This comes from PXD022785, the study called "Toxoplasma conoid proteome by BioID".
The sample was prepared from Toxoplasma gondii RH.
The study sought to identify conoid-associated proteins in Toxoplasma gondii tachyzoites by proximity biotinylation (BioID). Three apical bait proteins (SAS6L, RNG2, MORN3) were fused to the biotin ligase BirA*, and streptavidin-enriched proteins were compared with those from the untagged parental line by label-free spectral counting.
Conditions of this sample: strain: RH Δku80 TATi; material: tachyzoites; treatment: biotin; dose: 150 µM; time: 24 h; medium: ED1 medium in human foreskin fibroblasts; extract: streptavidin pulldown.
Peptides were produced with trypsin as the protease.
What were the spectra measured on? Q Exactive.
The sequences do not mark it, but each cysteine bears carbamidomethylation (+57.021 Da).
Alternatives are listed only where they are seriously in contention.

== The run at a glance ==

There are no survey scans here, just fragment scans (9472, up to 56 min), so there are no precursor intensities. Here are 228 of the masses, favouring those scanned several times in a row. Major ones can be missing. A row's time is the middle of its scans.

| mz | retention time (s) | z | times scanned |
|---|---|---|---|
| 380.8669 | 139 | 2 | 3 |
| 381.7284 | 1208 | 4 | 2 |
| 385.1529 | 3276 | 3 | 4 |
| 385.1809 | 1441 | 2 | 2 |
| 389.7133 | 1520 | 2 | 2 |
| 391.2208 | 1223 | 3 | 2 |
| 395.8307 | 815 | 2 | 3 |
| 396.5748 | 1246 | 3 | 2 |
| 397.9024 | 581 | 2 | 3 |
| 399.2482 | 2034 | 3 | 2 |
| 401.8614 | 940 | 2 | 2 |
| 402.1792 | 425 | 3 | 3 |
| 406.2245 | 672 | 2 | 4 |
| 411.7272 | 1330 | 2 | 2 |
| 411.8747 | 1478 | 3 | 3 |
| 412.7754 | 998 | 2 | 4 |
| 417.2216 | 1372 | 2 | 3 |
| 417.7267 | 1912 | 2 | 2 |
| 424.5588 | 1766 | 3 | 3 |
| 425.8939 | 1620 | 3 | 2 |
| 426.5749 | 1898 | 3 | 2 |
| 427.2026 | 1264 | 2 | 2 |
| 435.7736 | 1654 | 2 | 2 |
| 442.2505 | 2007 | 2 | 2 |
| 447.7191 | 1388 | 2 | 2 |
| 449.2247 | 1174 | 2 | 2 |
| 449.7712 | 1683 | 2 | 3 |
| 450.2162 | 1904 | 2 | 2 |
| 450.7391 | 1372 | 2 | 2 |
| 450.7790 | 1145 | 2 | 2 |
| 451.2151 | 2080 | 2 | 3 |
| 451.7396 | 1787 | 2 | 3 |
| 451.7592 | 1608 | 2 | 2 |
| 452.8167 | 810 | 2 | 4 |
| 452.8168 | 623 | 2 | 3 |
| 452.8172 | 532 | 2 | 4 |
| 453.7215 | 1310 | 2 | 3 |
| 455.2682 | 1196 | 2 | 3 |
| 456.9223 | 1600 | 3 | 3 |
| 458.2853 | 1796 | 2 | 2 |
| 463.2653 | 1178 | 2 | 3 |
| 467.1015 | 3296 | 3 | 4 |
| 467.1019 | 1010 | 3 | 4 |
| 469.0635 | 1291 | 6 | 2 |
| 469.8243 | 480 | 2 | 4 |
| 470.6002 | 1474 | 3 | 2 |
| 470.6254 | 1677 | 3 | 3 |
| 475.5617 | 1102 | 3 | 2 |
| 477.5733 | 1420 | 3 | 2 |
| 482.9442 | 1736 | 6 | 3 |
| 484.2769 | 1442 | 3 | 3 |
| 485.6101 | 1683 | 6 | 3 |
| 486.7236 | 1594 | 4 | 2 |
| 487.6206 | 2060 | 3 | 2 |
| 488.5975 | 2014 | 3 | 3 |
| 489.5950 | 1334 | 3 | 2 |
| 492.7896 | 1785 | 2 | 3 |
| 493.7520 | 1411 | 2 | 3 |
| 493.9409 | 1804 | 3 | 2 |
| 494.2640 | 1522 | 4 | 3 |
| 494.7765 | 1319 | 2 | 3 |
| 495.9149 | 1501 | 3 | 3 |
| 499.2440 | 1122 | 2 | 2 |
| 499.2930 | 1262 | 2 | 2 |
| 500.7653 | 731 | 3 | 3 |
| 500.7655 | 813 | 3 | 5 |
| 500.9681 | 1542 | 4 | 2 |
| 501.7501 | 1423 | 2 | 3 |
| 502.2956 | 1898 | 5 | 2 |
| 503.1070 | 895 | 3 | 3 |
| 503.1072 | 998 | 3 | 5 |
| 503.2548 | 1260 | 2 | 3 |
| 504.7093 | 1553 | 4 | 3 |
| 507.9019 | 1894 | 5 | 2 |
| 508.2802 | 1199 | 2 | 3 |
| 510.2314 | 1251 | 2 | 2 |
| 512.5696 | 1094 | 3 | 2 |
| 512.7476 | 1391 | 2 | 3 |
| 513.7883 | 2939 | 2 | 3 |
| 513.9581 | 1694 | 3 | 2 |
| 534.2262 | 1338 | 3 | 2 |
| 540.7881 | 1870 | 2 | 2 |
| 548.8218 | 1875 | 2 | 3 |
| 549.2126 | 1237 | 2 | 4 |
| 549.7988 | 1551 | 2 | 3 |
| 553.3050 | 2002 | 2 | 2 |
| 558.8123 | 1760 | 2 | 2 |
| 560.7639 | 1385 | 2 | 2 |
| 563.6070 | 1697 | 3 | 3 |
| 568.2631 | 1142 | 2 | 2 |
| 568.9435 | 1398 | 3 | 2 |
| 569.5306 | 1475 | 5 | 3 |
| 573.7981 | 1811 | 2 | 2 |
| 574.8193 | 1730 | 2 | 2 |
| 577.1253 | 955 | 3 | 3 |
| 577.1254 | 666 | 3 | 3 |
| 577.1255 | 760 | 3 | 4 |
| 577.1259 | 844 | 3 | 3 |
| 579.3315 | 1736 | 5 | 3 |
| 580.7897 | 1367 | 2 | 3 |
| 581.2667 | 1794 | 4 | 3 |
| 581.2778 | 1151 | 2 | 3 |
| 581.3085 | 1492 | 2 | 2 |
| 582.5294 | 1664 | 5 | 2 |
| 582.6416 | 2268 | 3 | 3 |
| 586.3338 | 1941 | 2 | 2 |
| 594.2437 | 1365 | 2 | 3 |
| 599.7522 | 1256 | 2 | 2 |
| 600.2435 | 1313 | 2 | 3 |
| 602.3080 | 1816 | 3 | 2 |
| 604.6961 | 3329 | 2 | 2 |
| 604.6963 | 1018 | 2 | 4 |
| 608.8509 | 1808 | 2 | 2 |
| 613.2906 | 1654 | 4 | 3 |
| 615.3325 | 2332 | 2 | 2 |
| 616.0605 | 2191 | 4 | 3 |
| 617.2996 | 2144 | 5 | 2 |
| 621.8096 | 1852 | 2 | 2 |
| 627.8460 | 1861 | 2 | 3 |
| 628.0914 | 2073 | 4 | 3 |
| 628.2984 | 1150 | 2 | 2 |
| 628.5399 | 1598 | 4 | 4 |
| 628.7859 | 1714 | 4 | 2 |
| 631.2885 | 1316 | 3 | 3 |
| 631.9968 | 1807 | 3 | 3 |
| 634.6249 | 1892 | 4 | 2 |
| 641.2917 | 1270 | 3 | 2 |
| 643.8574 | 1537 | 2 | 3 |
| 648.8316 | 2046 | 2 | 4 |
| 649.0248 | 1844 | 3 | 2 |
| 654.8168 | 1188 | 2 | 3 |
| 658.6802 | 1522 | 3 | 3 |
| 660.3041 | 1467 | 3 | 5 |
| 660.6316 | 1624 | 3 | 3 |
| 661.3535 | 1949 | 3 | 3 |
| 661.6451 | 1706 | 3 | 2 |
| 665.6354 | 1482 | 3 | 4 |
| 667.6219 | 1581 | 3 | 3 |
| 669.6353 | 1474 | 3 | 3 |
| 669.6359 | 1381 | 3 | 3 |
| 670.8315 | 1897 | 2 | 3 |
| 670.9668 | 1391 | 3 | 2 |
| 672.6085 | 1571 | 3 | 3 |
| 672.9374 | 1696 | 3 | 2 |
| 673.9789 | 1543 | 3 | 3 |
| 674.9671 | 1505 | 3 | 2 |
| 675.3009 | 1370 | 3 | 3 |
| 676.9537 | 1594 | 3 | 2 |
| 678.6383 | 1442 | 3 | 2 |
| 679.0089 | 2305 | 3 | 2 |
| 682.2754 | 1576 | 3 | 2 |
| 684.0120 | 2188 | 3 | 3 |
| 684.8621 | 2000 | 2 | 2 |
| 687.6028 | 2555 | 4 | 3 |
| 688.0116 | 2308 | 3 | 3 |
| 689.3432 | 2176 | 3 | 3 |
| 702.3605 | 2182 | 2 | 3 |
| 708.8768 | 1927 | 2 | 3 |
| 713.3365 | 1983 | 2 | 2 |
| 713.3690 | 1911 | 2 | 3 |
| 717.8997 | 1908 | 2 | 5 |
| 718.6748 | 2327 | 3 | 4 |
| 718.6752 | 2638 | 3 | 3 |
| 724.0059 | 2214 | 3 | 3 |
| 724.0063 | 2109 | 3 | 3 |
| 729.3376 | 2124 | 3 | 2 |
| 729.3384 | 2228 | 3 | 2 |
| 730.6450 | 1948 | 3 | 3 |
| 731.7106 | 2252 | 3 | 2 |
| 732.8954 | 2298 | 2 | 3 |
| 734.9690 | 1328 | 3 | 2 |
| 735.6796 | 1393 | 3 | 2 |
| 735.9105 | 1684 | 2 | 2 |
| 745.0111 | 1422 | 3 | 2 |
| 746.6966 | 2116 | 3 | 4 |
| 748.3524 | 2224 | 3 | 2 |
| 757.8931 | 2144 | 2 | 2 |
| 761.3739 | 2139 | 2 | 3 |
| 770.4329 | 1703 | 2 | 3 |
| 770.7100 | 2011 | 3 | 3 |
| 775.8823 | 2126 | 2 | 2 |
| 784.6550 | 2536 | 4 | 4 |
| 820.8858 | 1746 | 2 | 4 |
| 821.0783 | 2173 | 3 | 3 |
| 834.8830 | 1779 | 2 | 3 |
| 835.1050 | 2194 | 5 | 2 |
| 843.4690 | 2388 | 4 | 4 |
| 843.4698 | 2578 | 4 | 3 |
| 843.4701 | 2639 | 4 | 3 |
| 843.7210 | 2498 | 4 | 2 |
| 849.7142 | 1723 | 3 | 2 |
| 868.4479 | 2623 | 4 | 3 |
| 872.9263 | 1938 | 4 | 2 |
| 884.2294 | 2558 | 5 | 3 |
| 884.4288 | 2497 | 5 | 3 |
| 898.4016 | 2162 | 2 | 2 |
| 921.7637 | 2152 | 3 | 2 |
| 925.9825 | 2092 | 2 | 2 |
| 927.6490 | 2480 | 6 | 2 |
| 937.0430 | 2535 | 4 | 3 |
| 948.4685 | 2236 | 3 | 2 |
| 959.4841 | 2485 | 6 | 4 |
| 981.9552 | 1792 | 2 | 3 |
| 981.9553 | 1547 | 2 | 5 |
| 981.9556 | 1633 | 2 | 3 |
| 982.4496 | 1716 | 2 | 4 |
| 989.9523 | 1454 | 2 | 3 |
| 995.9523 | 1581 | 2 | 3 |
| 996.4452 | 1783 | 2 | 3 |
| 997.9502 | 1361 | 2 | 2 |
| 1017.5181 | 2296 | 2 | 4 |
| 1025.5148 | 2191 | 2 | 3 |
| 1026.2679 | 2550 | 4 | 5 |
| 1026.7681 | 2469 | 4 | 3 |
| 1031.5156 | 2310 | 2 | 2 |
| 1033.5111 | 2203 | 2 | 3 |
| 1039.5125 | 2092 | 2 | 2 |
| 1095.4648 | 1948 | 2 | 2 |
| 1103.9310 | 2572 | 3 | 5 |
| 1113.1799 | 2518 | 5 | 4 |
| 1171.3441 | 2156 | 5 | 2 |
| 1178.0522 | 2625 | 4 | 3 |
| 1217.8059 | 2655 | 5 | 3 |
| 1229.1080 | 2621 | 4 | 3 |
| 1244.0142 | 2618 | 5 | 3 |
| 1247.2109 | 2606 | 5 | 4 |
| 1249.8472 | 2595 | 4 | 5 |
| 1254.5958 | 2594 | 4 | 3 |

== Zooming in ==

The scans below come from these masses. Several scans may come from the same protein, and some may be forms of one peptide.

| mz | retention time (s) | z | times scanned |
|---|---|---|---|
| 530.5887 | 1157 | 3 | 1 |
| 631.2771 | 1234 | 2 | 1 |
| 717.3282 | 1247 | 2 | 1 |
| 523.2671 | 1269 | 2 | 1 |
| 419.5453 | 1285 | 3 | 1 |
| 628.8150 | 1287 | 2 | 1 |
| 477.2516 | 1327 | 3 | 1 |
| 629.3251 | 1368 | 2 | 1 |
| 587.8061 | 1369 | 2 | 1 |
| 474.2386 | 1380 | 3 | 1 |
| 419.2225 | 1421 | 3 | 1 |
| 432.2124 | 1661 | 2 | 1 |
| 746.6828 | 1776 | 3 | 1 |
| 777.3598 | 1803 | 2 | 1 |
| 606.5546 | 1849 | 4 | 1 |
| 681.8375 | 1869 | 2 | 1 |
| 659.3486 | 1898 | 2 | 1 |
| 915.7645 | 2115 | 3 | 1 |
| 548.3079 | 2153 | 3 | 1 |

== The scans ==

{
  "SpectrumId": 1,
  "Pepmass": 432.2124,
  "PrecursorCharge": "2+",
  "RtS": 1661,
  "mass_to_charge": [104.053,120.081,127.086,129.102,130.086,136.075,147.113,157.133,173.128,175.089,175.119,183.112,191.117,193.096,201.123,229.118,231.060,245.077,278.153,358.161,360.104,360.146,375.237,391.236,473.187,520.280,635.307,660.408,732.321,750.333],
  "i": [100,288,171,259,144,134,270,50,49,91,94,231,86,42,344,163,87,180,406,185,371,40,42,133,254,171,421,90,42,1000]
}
Best match: LDDELMK [secure, 99%]
Annotation:
m/z 104.053: imm(M)
m/z 129.102: y1-18
m/z 130.086: y1-17
m/z 147.113: y1
m/z 201.123: a2
m/z 229.118: b2
m/z 231.060: int(DD)
m/z 245.077: int(DE)
m/z 278.153: y2
m/z 358.161: int(DEL)
m/z 360.104: int(DDE)
m/z 391.236: y3
m/z 473.187: b4
m/z 520.280: y4
m/z 635.307: y5
m/z 732.321: y6-18
m/z 750.333: y6

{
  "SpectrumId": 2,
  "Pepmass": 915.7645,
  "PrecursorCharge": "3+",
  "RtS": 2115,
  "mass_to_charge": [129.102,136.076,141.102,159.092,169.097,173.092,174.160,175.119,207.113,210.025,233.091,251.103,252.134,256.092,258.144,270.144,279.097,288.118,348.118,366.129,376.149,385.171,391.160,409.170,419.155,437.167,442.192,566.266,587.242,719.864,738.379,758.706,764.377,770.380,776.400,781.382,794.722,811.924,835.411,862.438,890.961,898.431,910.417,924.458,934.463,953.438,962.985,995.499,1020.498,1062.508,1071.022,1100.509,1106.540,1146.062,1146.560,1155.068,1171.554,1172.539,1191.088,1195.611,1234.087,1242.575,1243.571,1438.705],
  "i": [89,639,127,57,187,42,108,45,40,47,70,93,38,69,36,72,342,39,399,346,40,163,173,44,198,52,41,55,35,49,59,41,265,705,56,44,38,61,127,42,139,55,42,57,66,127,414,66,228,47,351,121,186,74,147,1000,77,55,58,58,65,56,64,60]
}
Best match: unassigned

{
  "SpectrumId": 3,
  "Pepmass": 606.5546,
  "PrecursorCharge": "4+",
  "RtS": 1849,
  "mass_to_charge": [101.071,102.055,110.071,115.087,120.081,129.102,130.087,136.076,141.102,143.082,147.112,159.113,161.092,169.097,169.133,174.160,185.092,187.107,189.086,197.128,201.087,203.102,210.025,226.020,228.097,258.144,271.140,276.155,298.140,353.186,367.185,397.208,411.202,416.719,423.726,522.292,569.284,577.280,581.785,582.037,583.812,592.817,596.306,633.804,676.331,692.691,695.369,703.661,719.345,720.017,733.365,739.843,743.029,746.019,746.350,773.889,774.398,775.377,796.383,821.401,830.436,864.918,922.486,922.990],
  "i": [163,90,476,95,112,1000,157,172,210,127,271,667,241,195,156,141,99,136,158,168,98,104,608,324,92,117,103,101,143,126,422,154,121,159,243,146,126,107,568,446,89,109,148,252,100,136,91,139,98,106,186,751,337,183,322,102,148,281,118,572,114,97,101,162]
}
Best match: VPAEVAQHLPDEGMKPSDFVEK [secure, 99%]
Annotation:
m/z 101.071: imm(Q)
m/z 102.055: imm(E)
m/z 110.071: imm(H)
m/z 120.081: imm(F)
m/z 129.102: y1-18
m/z 130.087: y1-17
m/z 147.112: y1
m/z 169.133: a2
m/z 197.128: b2
m/z 258.144: y2-18
m/z 276.155: y2
m/z 298.140: int(PAE)
m/z 397.208: b4
m/z 411.202: y7^2
m/z 416.719: b8^2
m/z 522.292: y4
m/z 569.284: y10^2
m/z 581.785: y21^4
m/z 582.037: y21^4 13C
m/z 596.306: int(PAEVAQ)
m/z 633.804: y11^2
m/z 676.331: y18^3
m/z 695.369: b7
m/z 719.345: y19^3
m/z 739.843: y13^2
m/z 743.029: y20^3
m/z 775.377: y21^3
m/z 796.383: y14^2
m/z 821.401: y7
m/z 864.918: y15^2

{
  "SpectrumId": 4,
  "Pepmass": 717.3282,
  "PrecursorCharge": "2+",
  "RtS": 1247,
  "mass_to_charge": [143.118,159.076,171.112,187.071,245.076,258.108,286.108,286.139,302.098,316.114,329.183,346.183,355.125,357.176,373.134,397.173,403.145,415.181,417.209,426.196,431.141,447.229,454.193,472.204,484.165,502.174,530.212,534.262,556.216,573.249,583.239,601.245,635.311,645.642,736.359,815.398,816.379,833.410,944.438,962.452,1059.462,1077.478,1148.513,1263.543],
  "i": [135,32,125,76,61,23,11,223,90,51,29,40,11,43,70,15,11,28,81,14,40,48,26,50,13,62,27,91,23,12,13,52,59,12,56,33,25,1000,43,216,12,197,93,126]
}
Best match: VADADEPTTSTGNR [secure, 99%]
Annotation:
m/z 143.118: a2
m/z 159.076: int(TG)
m/z 171.112: b2
m/z 187.071: int(AD)
m/z 245.076: int(DE)
m/z 258.108: int(ADA)
m/z 286.139: b3
m/z 302.098: int(DAD)
m/z 316.114: int(ADE)
m/z 329.183: a4
m/z 346.183: y3
m/z 357.176: b4
m/z 373.134: int(ADAD)
m/z 417.209: y8^2
m/z 431.141: int(DADE)
m/z 447.229: y4
m/z 454.193: b5-18
m/z 472.204: b5
m/z 534.262: y5
m/z 573.249: a6
m/z 583.239: b6-18
m/z 601.245: b6
m/z 635.311: y6
m/z 736.359: y7
m/z 815.398: y8-18
m/z 816.379: y8-17
m/z 833.410: y8
m/z 944.438: y9-18
m/z 962.452: y9
m/z 1059.462: y10-18
m/z 1077.478: y10
m/z 1148.513: y11
m/z 1263.543: y12

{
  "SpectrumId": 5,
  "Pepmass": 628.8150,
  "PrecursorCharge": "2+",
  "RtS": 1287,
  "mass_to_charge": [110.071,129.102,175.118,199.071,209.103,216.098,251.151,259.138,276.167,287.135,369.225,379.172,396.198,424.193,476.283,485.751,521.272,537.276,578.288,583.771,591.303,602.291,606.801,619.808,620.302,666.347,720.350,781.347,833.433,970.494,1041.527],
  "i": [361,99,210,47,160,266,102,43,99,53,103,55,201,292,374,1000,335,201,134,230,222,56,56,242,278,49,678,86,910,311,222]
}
Best match: TNAHLEDTVTR [secure, 99%]
Annotation:
m/z 110.071: imm(H)
m/z 175.118: y1
m/z 199.071: b2-17
m/z 209.103: int(AH)
m/z 216.098: b2
m/z 251.151: int(HL)
m/z 259.138: a3
m/z 276.167: y2
m/z 287.135: b3
m/z 396.198: a4
m/z 424.193: b4
m/z 476.283: y4
m/z 485.751: y8^2
m/z 521.272: y9^2
m/z 537.276: b5
m/z 578.288: y10^2
m/z 591.303: y5
m/z 619.808: parent-18^2
m/z 620.302: parent-17^2
m/z 720.350: y6
m/z 781.347: b7
m/z 833.433: y7
m/z 970.494: y8
m/z 1041.527: y9

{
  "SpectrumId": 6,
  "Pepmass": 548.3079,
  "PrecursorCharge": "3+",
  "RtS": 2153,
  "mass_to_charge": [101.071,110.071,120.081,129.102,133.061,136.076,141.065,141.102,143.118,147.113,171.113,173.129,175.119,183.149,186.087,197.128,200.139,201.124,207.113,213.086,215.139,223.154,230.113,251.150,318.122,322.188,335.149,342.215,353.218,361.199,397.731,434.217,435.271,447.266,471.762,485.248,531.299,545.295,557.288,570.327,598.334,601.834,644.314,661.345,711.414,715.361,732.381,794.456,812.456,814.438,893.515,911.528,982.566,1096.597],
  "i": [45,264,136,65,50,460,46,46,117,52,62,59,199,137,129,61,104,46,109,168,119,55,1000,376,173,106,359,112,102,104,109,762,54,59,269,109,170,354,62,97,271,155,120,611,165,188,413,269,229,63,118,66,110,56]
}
Best match: YALHLITVANLVCR [secure, 99%]
Annotation:
m/z 110.071: imm(H)
m/z 136.076: imm(Y)
m/z 143.118: int(VA-28)
m/z 171.113: int(VA)
m/z 173.129: int(TV-28)
m/z 175.119: y1
m/z 186.087: int(AN)
m/z 197.128: int(IT-18)
m/z 201.124: int(TV)
m/z 207.113: a2
m/z 215.139: int(IT)
m/z 223.154: int(LH-28)
m/z 251.150: int(LH)
m/z 318.122: y2-17
m/z 322.188: int(ALH)
m/z 335.149: y2
m/z 397.731: b7-18^2
m/z 434.217: y3
m/z 435.271: int(ALHL)
m/z 447.266: b8-18^2
m/z 485.248: b4
m/z 598.334: b5
m/z 644.314: y5-17
m/z 661.345: y5
m/z 711.414: b6
m/z 715.361: y6-17
m/z 732.381: y6
m/z 794.456: b7-18
m/z 812.456: b7
m/z 893.515: b8-18
m/z 911.528: b8
m/z 982.566: b9
m/z 1096.597: b10

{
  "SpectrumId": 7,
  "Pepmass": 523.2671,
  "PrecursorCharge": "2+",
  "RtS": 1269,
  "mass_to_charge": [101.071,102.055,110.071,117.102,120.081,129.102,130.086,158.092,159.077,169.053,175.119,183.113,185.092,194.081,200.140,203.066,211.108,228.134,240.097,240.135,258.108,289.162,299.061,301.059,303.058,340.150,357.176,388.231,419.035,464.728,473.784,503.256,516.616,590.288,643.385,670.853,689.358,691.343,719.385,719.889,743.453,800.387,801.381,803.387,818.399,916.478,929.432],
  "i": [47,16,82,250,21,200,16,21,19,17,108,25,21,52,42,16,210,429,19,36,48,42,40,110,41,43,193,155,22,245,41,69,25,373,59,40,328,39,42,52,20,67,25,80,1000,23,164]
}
Best match: VQEVSDVNR [secure, 99%]
Annotation:
m/z 101.071: imm(Q)
m/z 102.055: imm(E)
m/z 158.092: y1-17
m/z 175.119: y1
m/z 200.140: a2
m/z 203.066: int(SD)
m/z 211.108: b2-17
m/z 228.134: b2
m/z 240.097: int(QE-18)
m/z 258.108: int(QE)
m/z 289.162: y2
m/z 340.150: b3-17
m/z 357.176: b3
m/z 388.231: y3
m/z 464.728: y8-18^2
m/z 503.256: y4
m/z 590.288: y5
m/z 689.358: y6
m/z 800.387: y7-18
m/z 818.399: y7
m/z 929.432: y8-17

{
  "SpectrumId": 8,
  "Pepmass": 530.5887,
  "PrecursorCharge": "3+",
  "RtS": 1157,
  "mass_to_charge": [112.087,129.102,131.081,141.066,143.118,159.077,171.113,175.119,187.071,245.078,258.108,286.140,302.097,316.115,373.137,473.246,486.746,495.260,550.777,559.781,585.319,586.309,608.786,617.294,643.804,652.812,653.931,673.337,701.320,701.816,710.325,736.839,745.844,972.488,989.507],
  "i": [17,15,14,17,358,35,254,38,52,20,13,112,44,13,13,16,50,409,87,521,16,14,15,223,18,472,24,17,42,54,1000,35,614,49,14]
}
Relative to scan 4, this peptide measures about 156.10 Da heavier. Shared peaks include scan 4's b2 and b3. Shifted by that mass, divided by the ion's charge: that scan's y8 to 989.507 (y9 here), y8^2 to 495.260 (y9^2 here).
Best match: VADADEPTTSTGNRR [secure, 99%]
Annotation:
m/z 112.087: imm(R-17)
m/z 131.081: int(TG-28)
m/z 141.066: int(TG-18)
m/z 143.118: a2
m/z 159.077: int(TG)
m/z 171.113: b2
m/z 175.119: y1
m/z 187.071: int(AD)
m/z 245.078: int(DE)
m/z 258.108: int(ADA)
m/z 286.140: b3
m/z 302.097: int(DAD)
m/z 316.115: int(ADE)
m/z 373.137: int(ADAD)
m/z 486.746: y9-17^2
m/z 495.260: y9^2
m/z 550.777: y10-18^2
m/z 559.781: y10^2
m/z 585.319: y5-18
m/z 586.309: y5-17
m/z 608.786: y11-17^2
m/z 617.294: y11^2
m/z 643.804: y12-18^2
m/z 652.812: y12^2
m/z 673.337: y6-17
m/z 701.320: y13-18^2
m/z 701.816: y13-17^2
m/z 710.325: y13^2
m/z 736.839: y14-18^2
m/z 745.844: y14^2
m/z 972.488: y9-17
m/z 989.507: y9

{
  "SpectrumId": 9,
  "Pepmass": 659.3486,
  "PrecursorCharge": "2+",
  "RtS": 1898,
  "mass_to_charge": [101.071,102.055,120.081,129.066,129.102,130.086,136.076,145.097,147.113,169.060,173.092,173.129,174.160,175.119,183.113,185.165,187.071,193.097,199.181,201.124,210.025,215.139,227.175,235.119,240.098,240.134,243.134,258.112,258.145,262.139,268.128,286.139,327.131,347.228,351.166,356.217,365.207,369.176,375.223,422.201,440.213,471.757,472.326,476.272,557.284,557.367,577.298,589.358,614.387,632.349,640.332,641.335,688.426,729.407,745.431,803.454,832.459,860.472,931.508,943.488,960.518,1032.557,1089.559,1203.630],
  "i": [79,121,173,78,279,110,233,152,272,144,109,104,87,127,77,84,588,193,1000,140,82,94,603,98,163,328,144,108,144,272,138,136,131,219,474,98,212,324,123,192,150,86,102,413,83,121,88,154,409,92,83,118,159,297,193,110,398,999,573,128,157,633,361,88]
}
Best match: EGVTAGDVITIDK [secure, 99%]
Annotation:
m/z 101.071: int(AG-28)
m/z 102.055: a1
m/z 129.066: int(AG)
m/z 129.102: y1-18
m/z 130.086: y1-17
m/z 145.097: int(TA-28)
m/z 147.113: y1
m/z 169.060: b2-18
m/z 173.092: int(TA)
m/z 173.129: int(VT-28)
m/z 183.113: int(VT-18)
m/z 187.071: b2
m/z 201.124: int(VT)
m/z 215.139: int(IT)
m/z 258.145: a3
m/z 262.139: y2
m/z 268.128: b3-18
m/z 286.139: b3
m/z 369.176: b4-18
m/z 375.223: y3
m/z 440.213: b5-18
m/z 476.272: y4
m/z 589.358: y5
m/z 688.426: y6
m/z 803.454: y7
m/z 860.472: y8
m/z 931.508: y9
m/z 1032.557: y10
Looks chimeric with: ILEQSMGPITVK, charge 2, m/z 658.37; its peaks: b2 227.175, y3 347.228, b3 356.217, y5 557.367, y6 614.387, y7 745.431, y8 832.459, y9 960.518, y10 1089.559

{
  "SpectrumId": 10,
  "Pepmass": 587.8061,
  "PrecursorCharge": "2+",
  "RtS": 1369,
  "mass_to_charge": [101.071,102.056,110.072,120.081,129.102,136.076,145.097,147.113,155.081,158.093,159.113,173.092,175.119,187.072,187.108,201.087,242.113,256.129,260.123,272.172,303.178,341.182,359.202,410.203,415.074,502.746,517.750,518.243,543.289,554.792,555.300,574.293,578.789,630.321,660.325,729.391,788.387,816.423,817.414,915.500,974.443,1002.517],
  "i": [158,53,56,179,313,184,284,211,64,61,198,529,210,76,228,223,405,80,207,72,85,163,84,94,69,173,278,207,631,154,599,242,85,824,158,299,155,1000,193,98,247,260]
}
Best match: TASVSVSPSPSR [secure, 99%]
Annotation:
m/z 145.097: a2
m/z 155.081: b2-18
m/z 158.093: y1-17
m/z 159.113: int(SV-28)
m/z 173.092: b2
m/z 175.119: y1
m/z 187.108: int(SV)
m/z 242.113: b3-18
m/z 260.123: b3
m/z 341.182: b4-18
m/z 359.202: y3
m/z 543.289: y5
m/z 630.321: y6
m/z 729.391: b8
m/z 816.423: b9
m/z 915.500: y9
m/z 1002.517: y10

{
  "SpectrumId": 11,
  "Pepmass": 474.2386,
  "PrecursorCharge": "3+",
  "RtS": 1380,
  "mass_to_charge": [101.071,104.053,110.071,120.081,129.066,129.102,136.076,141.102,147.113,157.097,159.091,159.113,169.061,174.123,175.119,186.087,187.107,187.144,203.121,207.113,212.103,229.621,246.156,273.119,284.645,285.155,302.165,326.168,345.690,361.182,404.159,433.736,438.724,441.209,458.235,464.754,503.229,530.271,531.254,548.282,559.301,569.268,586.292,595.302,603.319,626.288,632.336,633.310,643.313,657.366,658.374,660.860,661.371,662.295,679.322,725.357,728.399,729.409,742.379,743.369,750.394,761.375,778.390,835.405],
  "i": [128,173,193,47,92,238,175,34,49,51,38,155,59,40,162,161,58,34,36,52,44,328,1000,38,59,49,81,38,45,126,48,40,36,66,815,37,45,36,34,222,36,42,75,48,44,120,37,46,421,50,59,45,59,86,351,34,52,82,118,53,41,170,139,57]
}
Best match: KFSQGMVGQPDAR [secure, 99%]
Annotation:
m/z 101.071: imm(Q)
m/z 104.053: imm(M)
m/z 120.081: imm(F)
m/z 129.102: int(VG-28)
m/z 157.097: int(VG)
m/z 175.119: y1
m/z 186.087: int(QG)
m/z 229.621: y4^2
m/z 246.156: y2
m/z 273.119: int(SQG)
m/z 284.645: y5-18^2
m/z 285.155: int(VGQ)
m/z 361.182: y3
m/z 404.159: int(SQGM)
m/z 441.209: y4-17
m/z 458.235: y4
m/z 530.271: b5-18
m/z 531.254: b5-17
m/z 548.282: b5
m/z 569.268: y5-17
m/z 586.292: y5
m/z 626.288: y6-17
m/z 643.313: y6
m/z 662.295: b6-17
m/z 679.322: b6
m/z 725.357: y7-17
m/z 742.379: y7
m/z 750.394: a7
m/z 778.390: b7
m/z 835.405: b8

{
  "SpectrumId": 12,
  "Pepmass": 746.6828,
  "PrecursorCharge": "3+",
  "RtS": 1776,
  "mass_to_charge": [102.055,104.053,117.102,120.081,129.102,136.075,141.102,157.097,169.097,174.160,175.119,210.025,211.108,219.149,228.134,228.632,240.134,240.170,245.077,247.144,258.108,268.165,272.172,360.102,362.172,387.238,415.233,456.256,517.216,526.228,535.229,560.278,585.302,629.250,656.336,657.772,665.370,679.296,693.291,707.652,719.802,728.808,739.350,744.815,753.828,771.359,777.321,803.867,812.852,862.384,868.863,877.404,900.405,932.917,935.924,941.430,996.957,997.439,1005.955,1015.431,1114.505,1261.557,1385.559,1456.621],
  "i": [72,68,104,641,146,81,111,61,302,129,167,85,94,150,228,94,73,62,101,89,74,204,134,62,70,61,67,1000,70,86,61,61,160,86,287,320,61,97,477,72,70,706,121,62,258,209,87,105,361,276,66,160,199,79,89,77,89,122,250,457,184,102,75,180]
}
Best match: VQEQFEMENESLKDENLR [probable, 90%]
Annotation:
m/z 102.055: imm(E)
m/z 104.053: imm(M)
m/z 120.081: imm(F)
m/z 175.119: y1
m/z 211.108: b2-17
m/z 228.134: b2
m/z 739.350: y12^2
m/z 803.867: y13^2
m/z 877.404: y14^2
m/z 932.917: y15-17^2
m/z 941.430: y15^2
m/z 996.957: y16-18^2
m/z 997.439: y16-17^2
m/z 1005.955: y16^2

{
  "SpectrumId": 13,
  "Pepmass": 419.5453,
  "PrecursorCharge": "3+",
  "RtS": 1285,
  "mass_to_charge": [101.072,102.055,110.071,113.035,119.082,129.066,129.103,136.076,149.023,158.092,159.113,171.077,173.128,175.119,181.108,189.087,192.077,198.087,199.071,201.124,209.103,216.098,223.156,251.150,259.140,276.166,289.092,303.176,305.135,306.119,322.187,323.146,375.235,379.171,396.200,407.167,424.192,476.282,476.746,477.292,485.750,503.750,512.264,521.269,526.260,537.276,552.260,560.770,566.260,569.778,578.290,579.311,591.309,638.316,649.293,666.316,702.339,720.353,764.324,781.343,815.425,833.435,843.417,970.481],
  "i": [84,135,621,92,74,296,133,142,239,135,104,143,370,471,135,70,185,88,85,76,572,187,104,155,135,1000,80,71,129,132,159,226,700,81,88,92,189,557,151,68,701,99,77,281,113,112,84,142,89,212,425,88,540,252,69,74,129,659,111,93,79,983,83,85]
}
Same neutral mass as scan 5, in a different charge state and at about the same time. Shared peaks include scan 5's y2, y4, y5, y6, y7, y8^2, y9^2 and y10^2.
Best match: TNAHLEDTVTR [secure, 99%]
Annotation:
m/z 102.055: imm(E)
m/z 110.071: imm(H)
m/z 158.092: y1-17
m/z 173.128: int(TV-28)
m/z 175.119: y1
m/z 181.108: int(AH-28)
m/z 198.087: b2-18
m/z 199.071: b2-17
m/z 201.124: int(TV)
m/z 209.103: int(AH)
m/z 216.098: b2
m/z 223.156: int(HL-28)
m/z 251.150: int(HL)
m/z 259.140: a3
m/z 276.166: y2
m/z 322.187: int(AHL)
m/z 323.146: int(NAH)
m/z 375.235: y3
m/z 396.200: a4
m/z 407.167: b4-17
m/z 424.192: b4
m/z 476.282: y4
m/z 476.746: y8-18^2
m/z 485.750: y8^2
m/z 512.264: y9-18^2
m/z 521.269: y9^2
m/z 537.276: b5
m/z 569.778: y10-17^2
m/z 578.290: y10^2
m/z 591.309: y5
m/z 649.293: b6-17
m/z 666.316: b6
m/z 702.339: y6-18
m/z 720.353: y6
m/z 764.324: b7-17
m/z 781.343: b7
m/z 815.425: y7-18
m/z 833.435: y7

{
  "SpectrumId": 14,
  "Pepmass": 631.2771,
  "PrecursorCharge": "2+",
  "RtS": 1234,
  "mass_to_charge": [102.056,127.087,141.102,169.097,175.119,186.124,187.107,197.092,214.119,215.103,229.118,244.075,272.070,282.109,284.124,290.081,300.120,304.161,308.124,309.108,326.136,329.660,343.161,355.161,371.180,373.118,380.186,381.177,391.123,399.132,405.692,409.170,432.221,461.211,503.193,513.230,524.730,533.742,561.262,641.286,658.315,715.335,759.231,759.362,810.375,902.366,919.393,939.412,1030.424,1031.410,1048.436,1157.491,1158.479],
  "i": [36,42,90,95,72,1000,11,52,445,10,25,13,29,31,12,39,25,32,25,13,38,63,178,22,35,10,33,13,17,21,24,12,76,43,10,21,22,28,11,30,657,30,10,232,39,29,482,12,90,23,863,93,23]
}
Best match: NVECTPEQER [secure, 99%]
Annotation:
m/z 102.056: imm(E)
m/z 175.119: y1
m/z 186.124: a2
m/z 197.092: b2-17
m/z 214.119: b2
m/z 229.118: int(VE)
m/z 272.070: int(EC-18)
m/z 290.081: int(EC)
m/z 304.161: y2
m/z 326.136: b3-17
m/z 329.660: y5^2
m/z 343.161: b3
m/z 355.161: int(PEQ)
m/z 371.180: y6-18^2
m/z 380.186: y6^2
m/z 432.221: y3
m/z 503.193: b4
m/z 561.262: y4
m/z 641.286: y5-17
m/z 658.315: y5
m/z 759.362: y6
m/z 902.366: y7-17
m/z 919.393: y7
m/z 1030.424: y8-18
m/z 1031.410: y8-17
m/z 1048.436: y8

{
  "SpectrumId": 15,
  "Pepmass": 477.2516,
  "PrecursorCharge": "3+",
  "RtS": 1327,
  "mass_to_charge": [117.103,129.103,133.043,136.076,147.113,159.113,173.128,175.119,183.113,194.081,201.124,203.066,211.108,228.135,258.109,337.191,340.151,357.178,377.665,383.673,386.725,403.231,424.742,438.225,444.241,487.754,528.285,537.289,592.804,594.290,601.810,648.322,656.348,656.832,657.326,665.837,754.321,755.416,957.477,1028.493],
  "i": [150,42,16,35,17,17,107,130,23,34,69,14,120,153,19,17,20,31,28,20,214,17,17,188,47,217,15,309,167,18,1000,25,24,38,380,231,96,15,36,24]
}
Compared with scan 7, this peptide measures about 384.21 Da heavier. The peaks in common include scan 7's b2, b3 and y1.
Best match: VQEVSDVNRVER [secure, 99%]
Annotation:
m/z 175.119: y1
m/z 203.066: int(SD)
m/z 211.108: b2-17
m/z 228.135: b2
m/z 258.109: int(QE)
m/z 337.191: y5^2
m/z 340.151: b3-17
m/z 357.178: b3
m/z 386.725: y6^2
m/z 403.231: y3
m/z 444.241: y7^2
m/z 487.754: y8^2
m/z 528.285: y9-18^2
m/z 537.289: y9^2
m/z 592.804: y10-18^2
m/z 601.810: y10^2
m/z 656.348: y5-17
m/z 656.832: y11-18^2
m/z 657.326: y11-17^2
m/z 665.837: y11^2
m/z 755.416: y6-17
m/z 957.477: y8-17

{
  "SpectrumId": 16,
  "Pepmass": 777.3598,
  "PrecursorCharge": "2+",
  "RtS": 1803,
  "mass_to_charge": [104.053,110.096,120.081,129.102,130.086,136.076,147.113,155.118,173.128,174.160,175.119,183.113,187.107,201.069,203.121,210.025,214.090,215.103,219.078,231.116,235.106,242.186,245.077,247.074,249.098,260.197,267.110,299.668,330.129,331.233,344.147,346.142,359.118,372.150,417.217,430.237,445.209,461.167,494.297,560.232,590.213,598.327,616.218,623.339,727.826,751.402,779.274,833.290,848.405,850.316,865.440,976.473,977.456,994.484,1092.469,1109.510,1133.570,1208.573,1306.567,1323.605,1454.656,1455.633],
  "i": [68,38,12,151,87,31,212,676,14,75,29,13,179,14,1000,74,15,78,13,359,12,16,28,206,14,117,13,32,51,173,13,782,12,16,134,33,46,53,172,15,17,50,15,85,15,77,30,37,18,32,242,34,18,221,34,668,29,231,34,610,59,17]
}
Best match: VMDVDENQEYALK [secure, 99%]
Annotation:
m/z 104.053: imm(M)
m/z 129.102: y1-18
m/z 130.086: y1-17
m/z 136.076: imm(Y)
m/z 147.113: y1
m/z 187.107: int(DV-28)
m/z 203.121: a2
m/z 215.103: int(DV)
m/z 219.078: int(MD-28)
m/z 231.116: b2
m/z 235.106: int(YA)
m/z 242.186: y2-18
m/z 245.077: int(DE)
m/z 247.074: int(MD)
m/z 260.197: y2
m/z 330.129: int(DVD)
m/z 331.233: y3
m/z 344.147: int(VDE)
m/z 346.142: b3
m/z 359.118: int(DEN)
m/z 372.150: int(ENQ)
m/z 417.217: a4
m/z 445.209: b4
m/z 461.167: int(MDVD)
m/z 494.297: y4
m/z 560.232: b5
m/z 623.339: y5
m/z 727.826: y12^2
m/z 751.402: y6
m/z 865.440: y7
m/z 976.473: y8-18
m/z 977.456: y8-17
m/z 994.484: y8
m/z 1109.510: y9
m/z 1208.573: y10
m/z 1306.567: y11-17
m/z 1323.605: y11
m/z 1454.656: y12

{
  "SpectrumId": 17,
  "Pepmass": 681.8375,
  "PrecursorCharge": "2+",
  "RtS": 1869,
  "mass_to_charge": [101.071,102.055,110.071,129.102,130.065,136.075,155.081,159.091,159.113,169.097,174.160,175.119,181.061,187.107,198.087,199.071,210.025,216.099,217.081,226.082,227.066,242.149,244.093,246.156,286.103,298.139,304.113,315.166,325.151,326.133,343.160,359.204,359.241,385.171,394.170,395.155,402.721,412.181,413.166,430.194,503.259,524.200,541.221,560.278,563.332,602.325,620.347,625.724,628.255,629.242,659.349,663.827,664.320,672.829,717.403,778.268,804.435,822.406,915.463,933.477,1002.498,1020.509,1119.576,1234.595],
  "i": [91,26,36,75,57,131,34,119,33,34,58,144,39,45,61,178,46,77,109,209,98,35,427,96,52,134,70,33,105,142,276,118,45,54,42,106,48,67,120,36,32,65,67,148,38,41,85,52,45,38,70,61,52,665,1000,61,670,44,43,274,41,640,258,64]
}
Best match: QDVSESPGGFLAR [secure, 99%]
Annotation:
m/z 101.071: a1
m/z 102.055: imm(E)
m/z 155.081: int(PG)
m/z 159.113: int(VS-28)
m/z 169.097: int(VS-18)
m/z 175.119: y1
m/z 187.107: int(VS)
m/z 199.071: int(SE-18)
m/z 216.099: a2
m/z 217.081: int(SE)
m/z 226.082: b2-18
m/z 227.066: b2-17
m/z 244.093: b2
m/z 246.156: y2
m/z 286.103: int(SES-18)
m/z 304.113: int(SES)
m/z 315.166: a3
m/z 325.151: b3-18
m/z 326.133: b3-17
m/z 343.160: b3
m/z 359.204: y7^2
m/z 359.241: y3
m/z 402.721: y8^2
m/z 412.181: b4-18
m/z 413.166: b4-17
m/z 430.194: b4
m/z 541.221: b5-18
m/z 563.332: y5
m/z 620.347: y6
m/z 628.255: b6-18
m/z 629.242: b6-17
m/z 672.829: parent-18^2
m/z 717.403: y7
m/z 804.435: y8
m/z 915.463: y9-18
m/z 933.477: y9
m/z 1002.498: y10-18
m/z 1020.509: y10
m/z 1119.576: y11
m/z 1234.595: y12

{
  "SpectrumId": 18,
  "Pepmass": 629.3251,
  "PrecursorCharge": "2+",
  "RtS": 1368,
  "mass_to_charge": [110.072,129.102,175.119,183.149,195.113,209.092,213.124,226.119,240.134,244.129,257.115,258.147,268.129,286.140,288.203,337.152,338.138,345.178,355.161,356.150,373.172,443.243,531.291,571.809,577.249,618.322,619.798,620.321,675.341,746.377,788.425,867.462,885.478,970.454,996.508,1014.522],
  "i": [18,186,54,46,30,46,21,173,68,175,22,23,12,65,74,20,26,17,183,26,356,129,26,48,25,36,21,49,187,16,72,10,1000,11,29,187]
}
Best match: DKEPIGSNEIR [secure, 99%]
Annotation:
m/z 175.119: y1
m/z 226.119: b2-18
m/z 240.134: int(KE-18)
m/z 244.129: b2
m/z 258.147: int(KE)
m/z 288.203: y2
m/z 345.178: a3
m/z 355.161: b3-18
m/z 373.172: b3
m/z 443.243: y8^2
m/z 531.291: y4
m/z 571.809: y10^2
m/z 618.322: y5
m/z 620.321: parent-18^2
m/z 675.341: y6
m/z 788.425: y7
m/z 867.462: y8-18
m/z 885.478: y8
m/z 970.454: b9
m/z 996.508: y9-18
m/z 1014.522: y9

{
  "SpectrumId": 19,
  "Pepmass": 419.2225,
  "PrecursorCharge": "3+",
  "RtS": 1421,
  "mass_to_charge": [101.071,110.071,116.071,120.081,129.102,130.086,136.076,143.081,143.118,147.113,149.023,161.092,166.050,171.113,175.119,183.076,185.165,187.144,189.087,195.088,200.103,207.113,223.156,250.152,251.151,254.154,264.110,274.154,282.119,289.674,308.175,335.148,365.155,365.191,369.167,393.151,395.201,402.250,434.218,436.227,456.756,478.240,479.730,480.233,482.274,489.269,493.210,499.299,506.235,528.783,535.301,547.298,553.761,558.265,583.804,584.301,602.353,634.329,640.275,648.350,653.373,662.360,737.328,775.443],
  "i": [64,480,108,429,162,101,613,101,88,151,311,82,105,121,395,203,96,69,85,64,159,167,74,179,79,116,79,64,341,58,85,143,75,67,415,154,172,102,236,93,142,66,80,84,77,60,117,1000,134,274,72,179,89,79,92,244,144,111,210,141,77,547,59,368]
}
Best match: AQSGHLYPLNR [secure, 99%]
Annotation:
m/z 101.071: imm(Q)
m/z 110.071: imm(H)
m/z 136.076: imm(Y)
m/z 175.119: y1
m/z 183.076: b2-17
m/z 195.088: int(GH)
m/z 200.103: b2
m/z 223.156: int(HL-28)
m/z 250.152: y4^2
m/z 251.151: int(HL)
m/z 264.110: int(SGH-18)
m/z 282.119: int(SGH)
m/z 395.201: int(SGHL)
m/z 402.250: y3
m/z 456.756: y7^2
m/z 482.274: y4-17
m/z 499.299: y4
m/z 528.783: y9^2
m/z 583.804: y10-18^2
m/z 584.301: y10-17^2
m/z 662.360: y5
m/z 775.443: y6

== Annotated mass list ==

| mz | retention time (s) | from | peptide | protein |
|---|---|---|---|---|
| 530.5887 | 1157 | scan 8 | VADADEPTTSTGNRR | non-specific serine/threonine protein kinase (A0A7J6KES8) |
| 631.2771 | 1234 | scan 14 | NVECTPEQER | Eukaryotic translation initiation factor 3 subunit C (A0A125YXF0) |
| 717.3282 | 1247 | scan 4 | VADADEPTTSTGNR | non-specific serine/threonine protein kinase (A0A7J6KES8) |
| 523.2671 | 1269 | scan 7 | VQEVSDVNR | RuvB-like helicase (B9PTV9) |
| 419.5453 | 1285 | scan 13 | TNAHLEDTVTR | non-specific serine/threonine protein kinase (A0A7J6KES8) |
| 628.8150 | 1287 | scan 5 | TNAHLEDTVTR | non-specific serine/threonine protein kinase (A0A7J6KES8) |
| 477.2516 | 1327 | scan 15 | VQEVSDVNRVER | RuvB-like helicase (B9PTV9) |
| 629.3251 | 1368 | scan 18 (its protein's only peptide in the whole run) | DKEPIGSNEIR | Alba 1 (B9PYK5) (rests on one peptide) |
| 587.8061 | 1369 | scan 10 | TASVSVSPSPSR | Virulent strain associated lipoprotein (A0A0F7V6V3) |
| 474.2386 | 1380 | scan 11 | KFSQGMVGQPDAR | RuvB-like helicase (B9PTV9) |
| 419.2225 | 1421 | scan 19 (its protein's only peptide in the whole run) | AQSGHLYPLNR | FACT complex subunit SSRP1 (B6KBU5) (rests on one peptide) |
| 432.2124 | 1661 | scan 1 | LDDELMK | Eukaryotic translation initiation factor 3 subunit C (A0A125YXF0) |
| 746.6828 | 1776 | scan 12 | VQEQFEMENESLKDENLR | Virulent strain associated lipoprotein (A0A0F7V6V3) |
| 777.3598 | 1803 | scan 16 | VMDVDENQEYALK | non-specific serine/threonine protein kinase (A0A7J6KES8) |
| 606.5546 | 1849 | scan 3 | VPAEVAQHLPDEGMKPSDFVEK | Eukaryotic translation initiation factor 3 subunit C (A0A125YXF0) |
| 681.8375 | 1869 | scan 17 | QDVSESPGGFLAR | non-specific serine/threonine protein kinase (A0A7J6KES8) |
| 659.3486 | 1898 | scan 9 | EGVTAGDVITIDK | RuvB-like helicase (B9PTV9) |
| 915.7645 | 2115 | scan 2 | unassigned | - |
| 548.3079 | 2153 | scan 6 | YALHLITVANLVCR | RuvB-like helicase (B9PTV9) |

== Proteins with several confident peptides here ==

- Scans 1, 3 and 14: 3 peptides of Eukaryotic translation initiation factor 3 subunit C (TGVEG_294620, A0A125YXF0). These scans cover residues 452-458, 530-551 and 653-662 of its 971 residues.
- Scans 4, 5, 8, 13, 16 and 17: 5 peptides of non-specific serine/threonine protein kinase (TGRH88_005480, A0A7J6KES8). These scans cover residues 96-110, 172-182, 222-234 and 326-338 of its 535 residues.
- Scans 6, 7, 9, 11 and 15: 5 peptides of RuvB-like helicase (BN1205_082720, B9PTV9). These scans cover residues 14-25, 45-57, 193-205 and 409-422 of its 508 residues.
- Scans 10 and 12: 2 peptides of Virulent strain associated lipoprotein (BN1205_081850, A0A0F7V6V3). These scans cover residues 236-247 and 513-530 of its 4705 residues.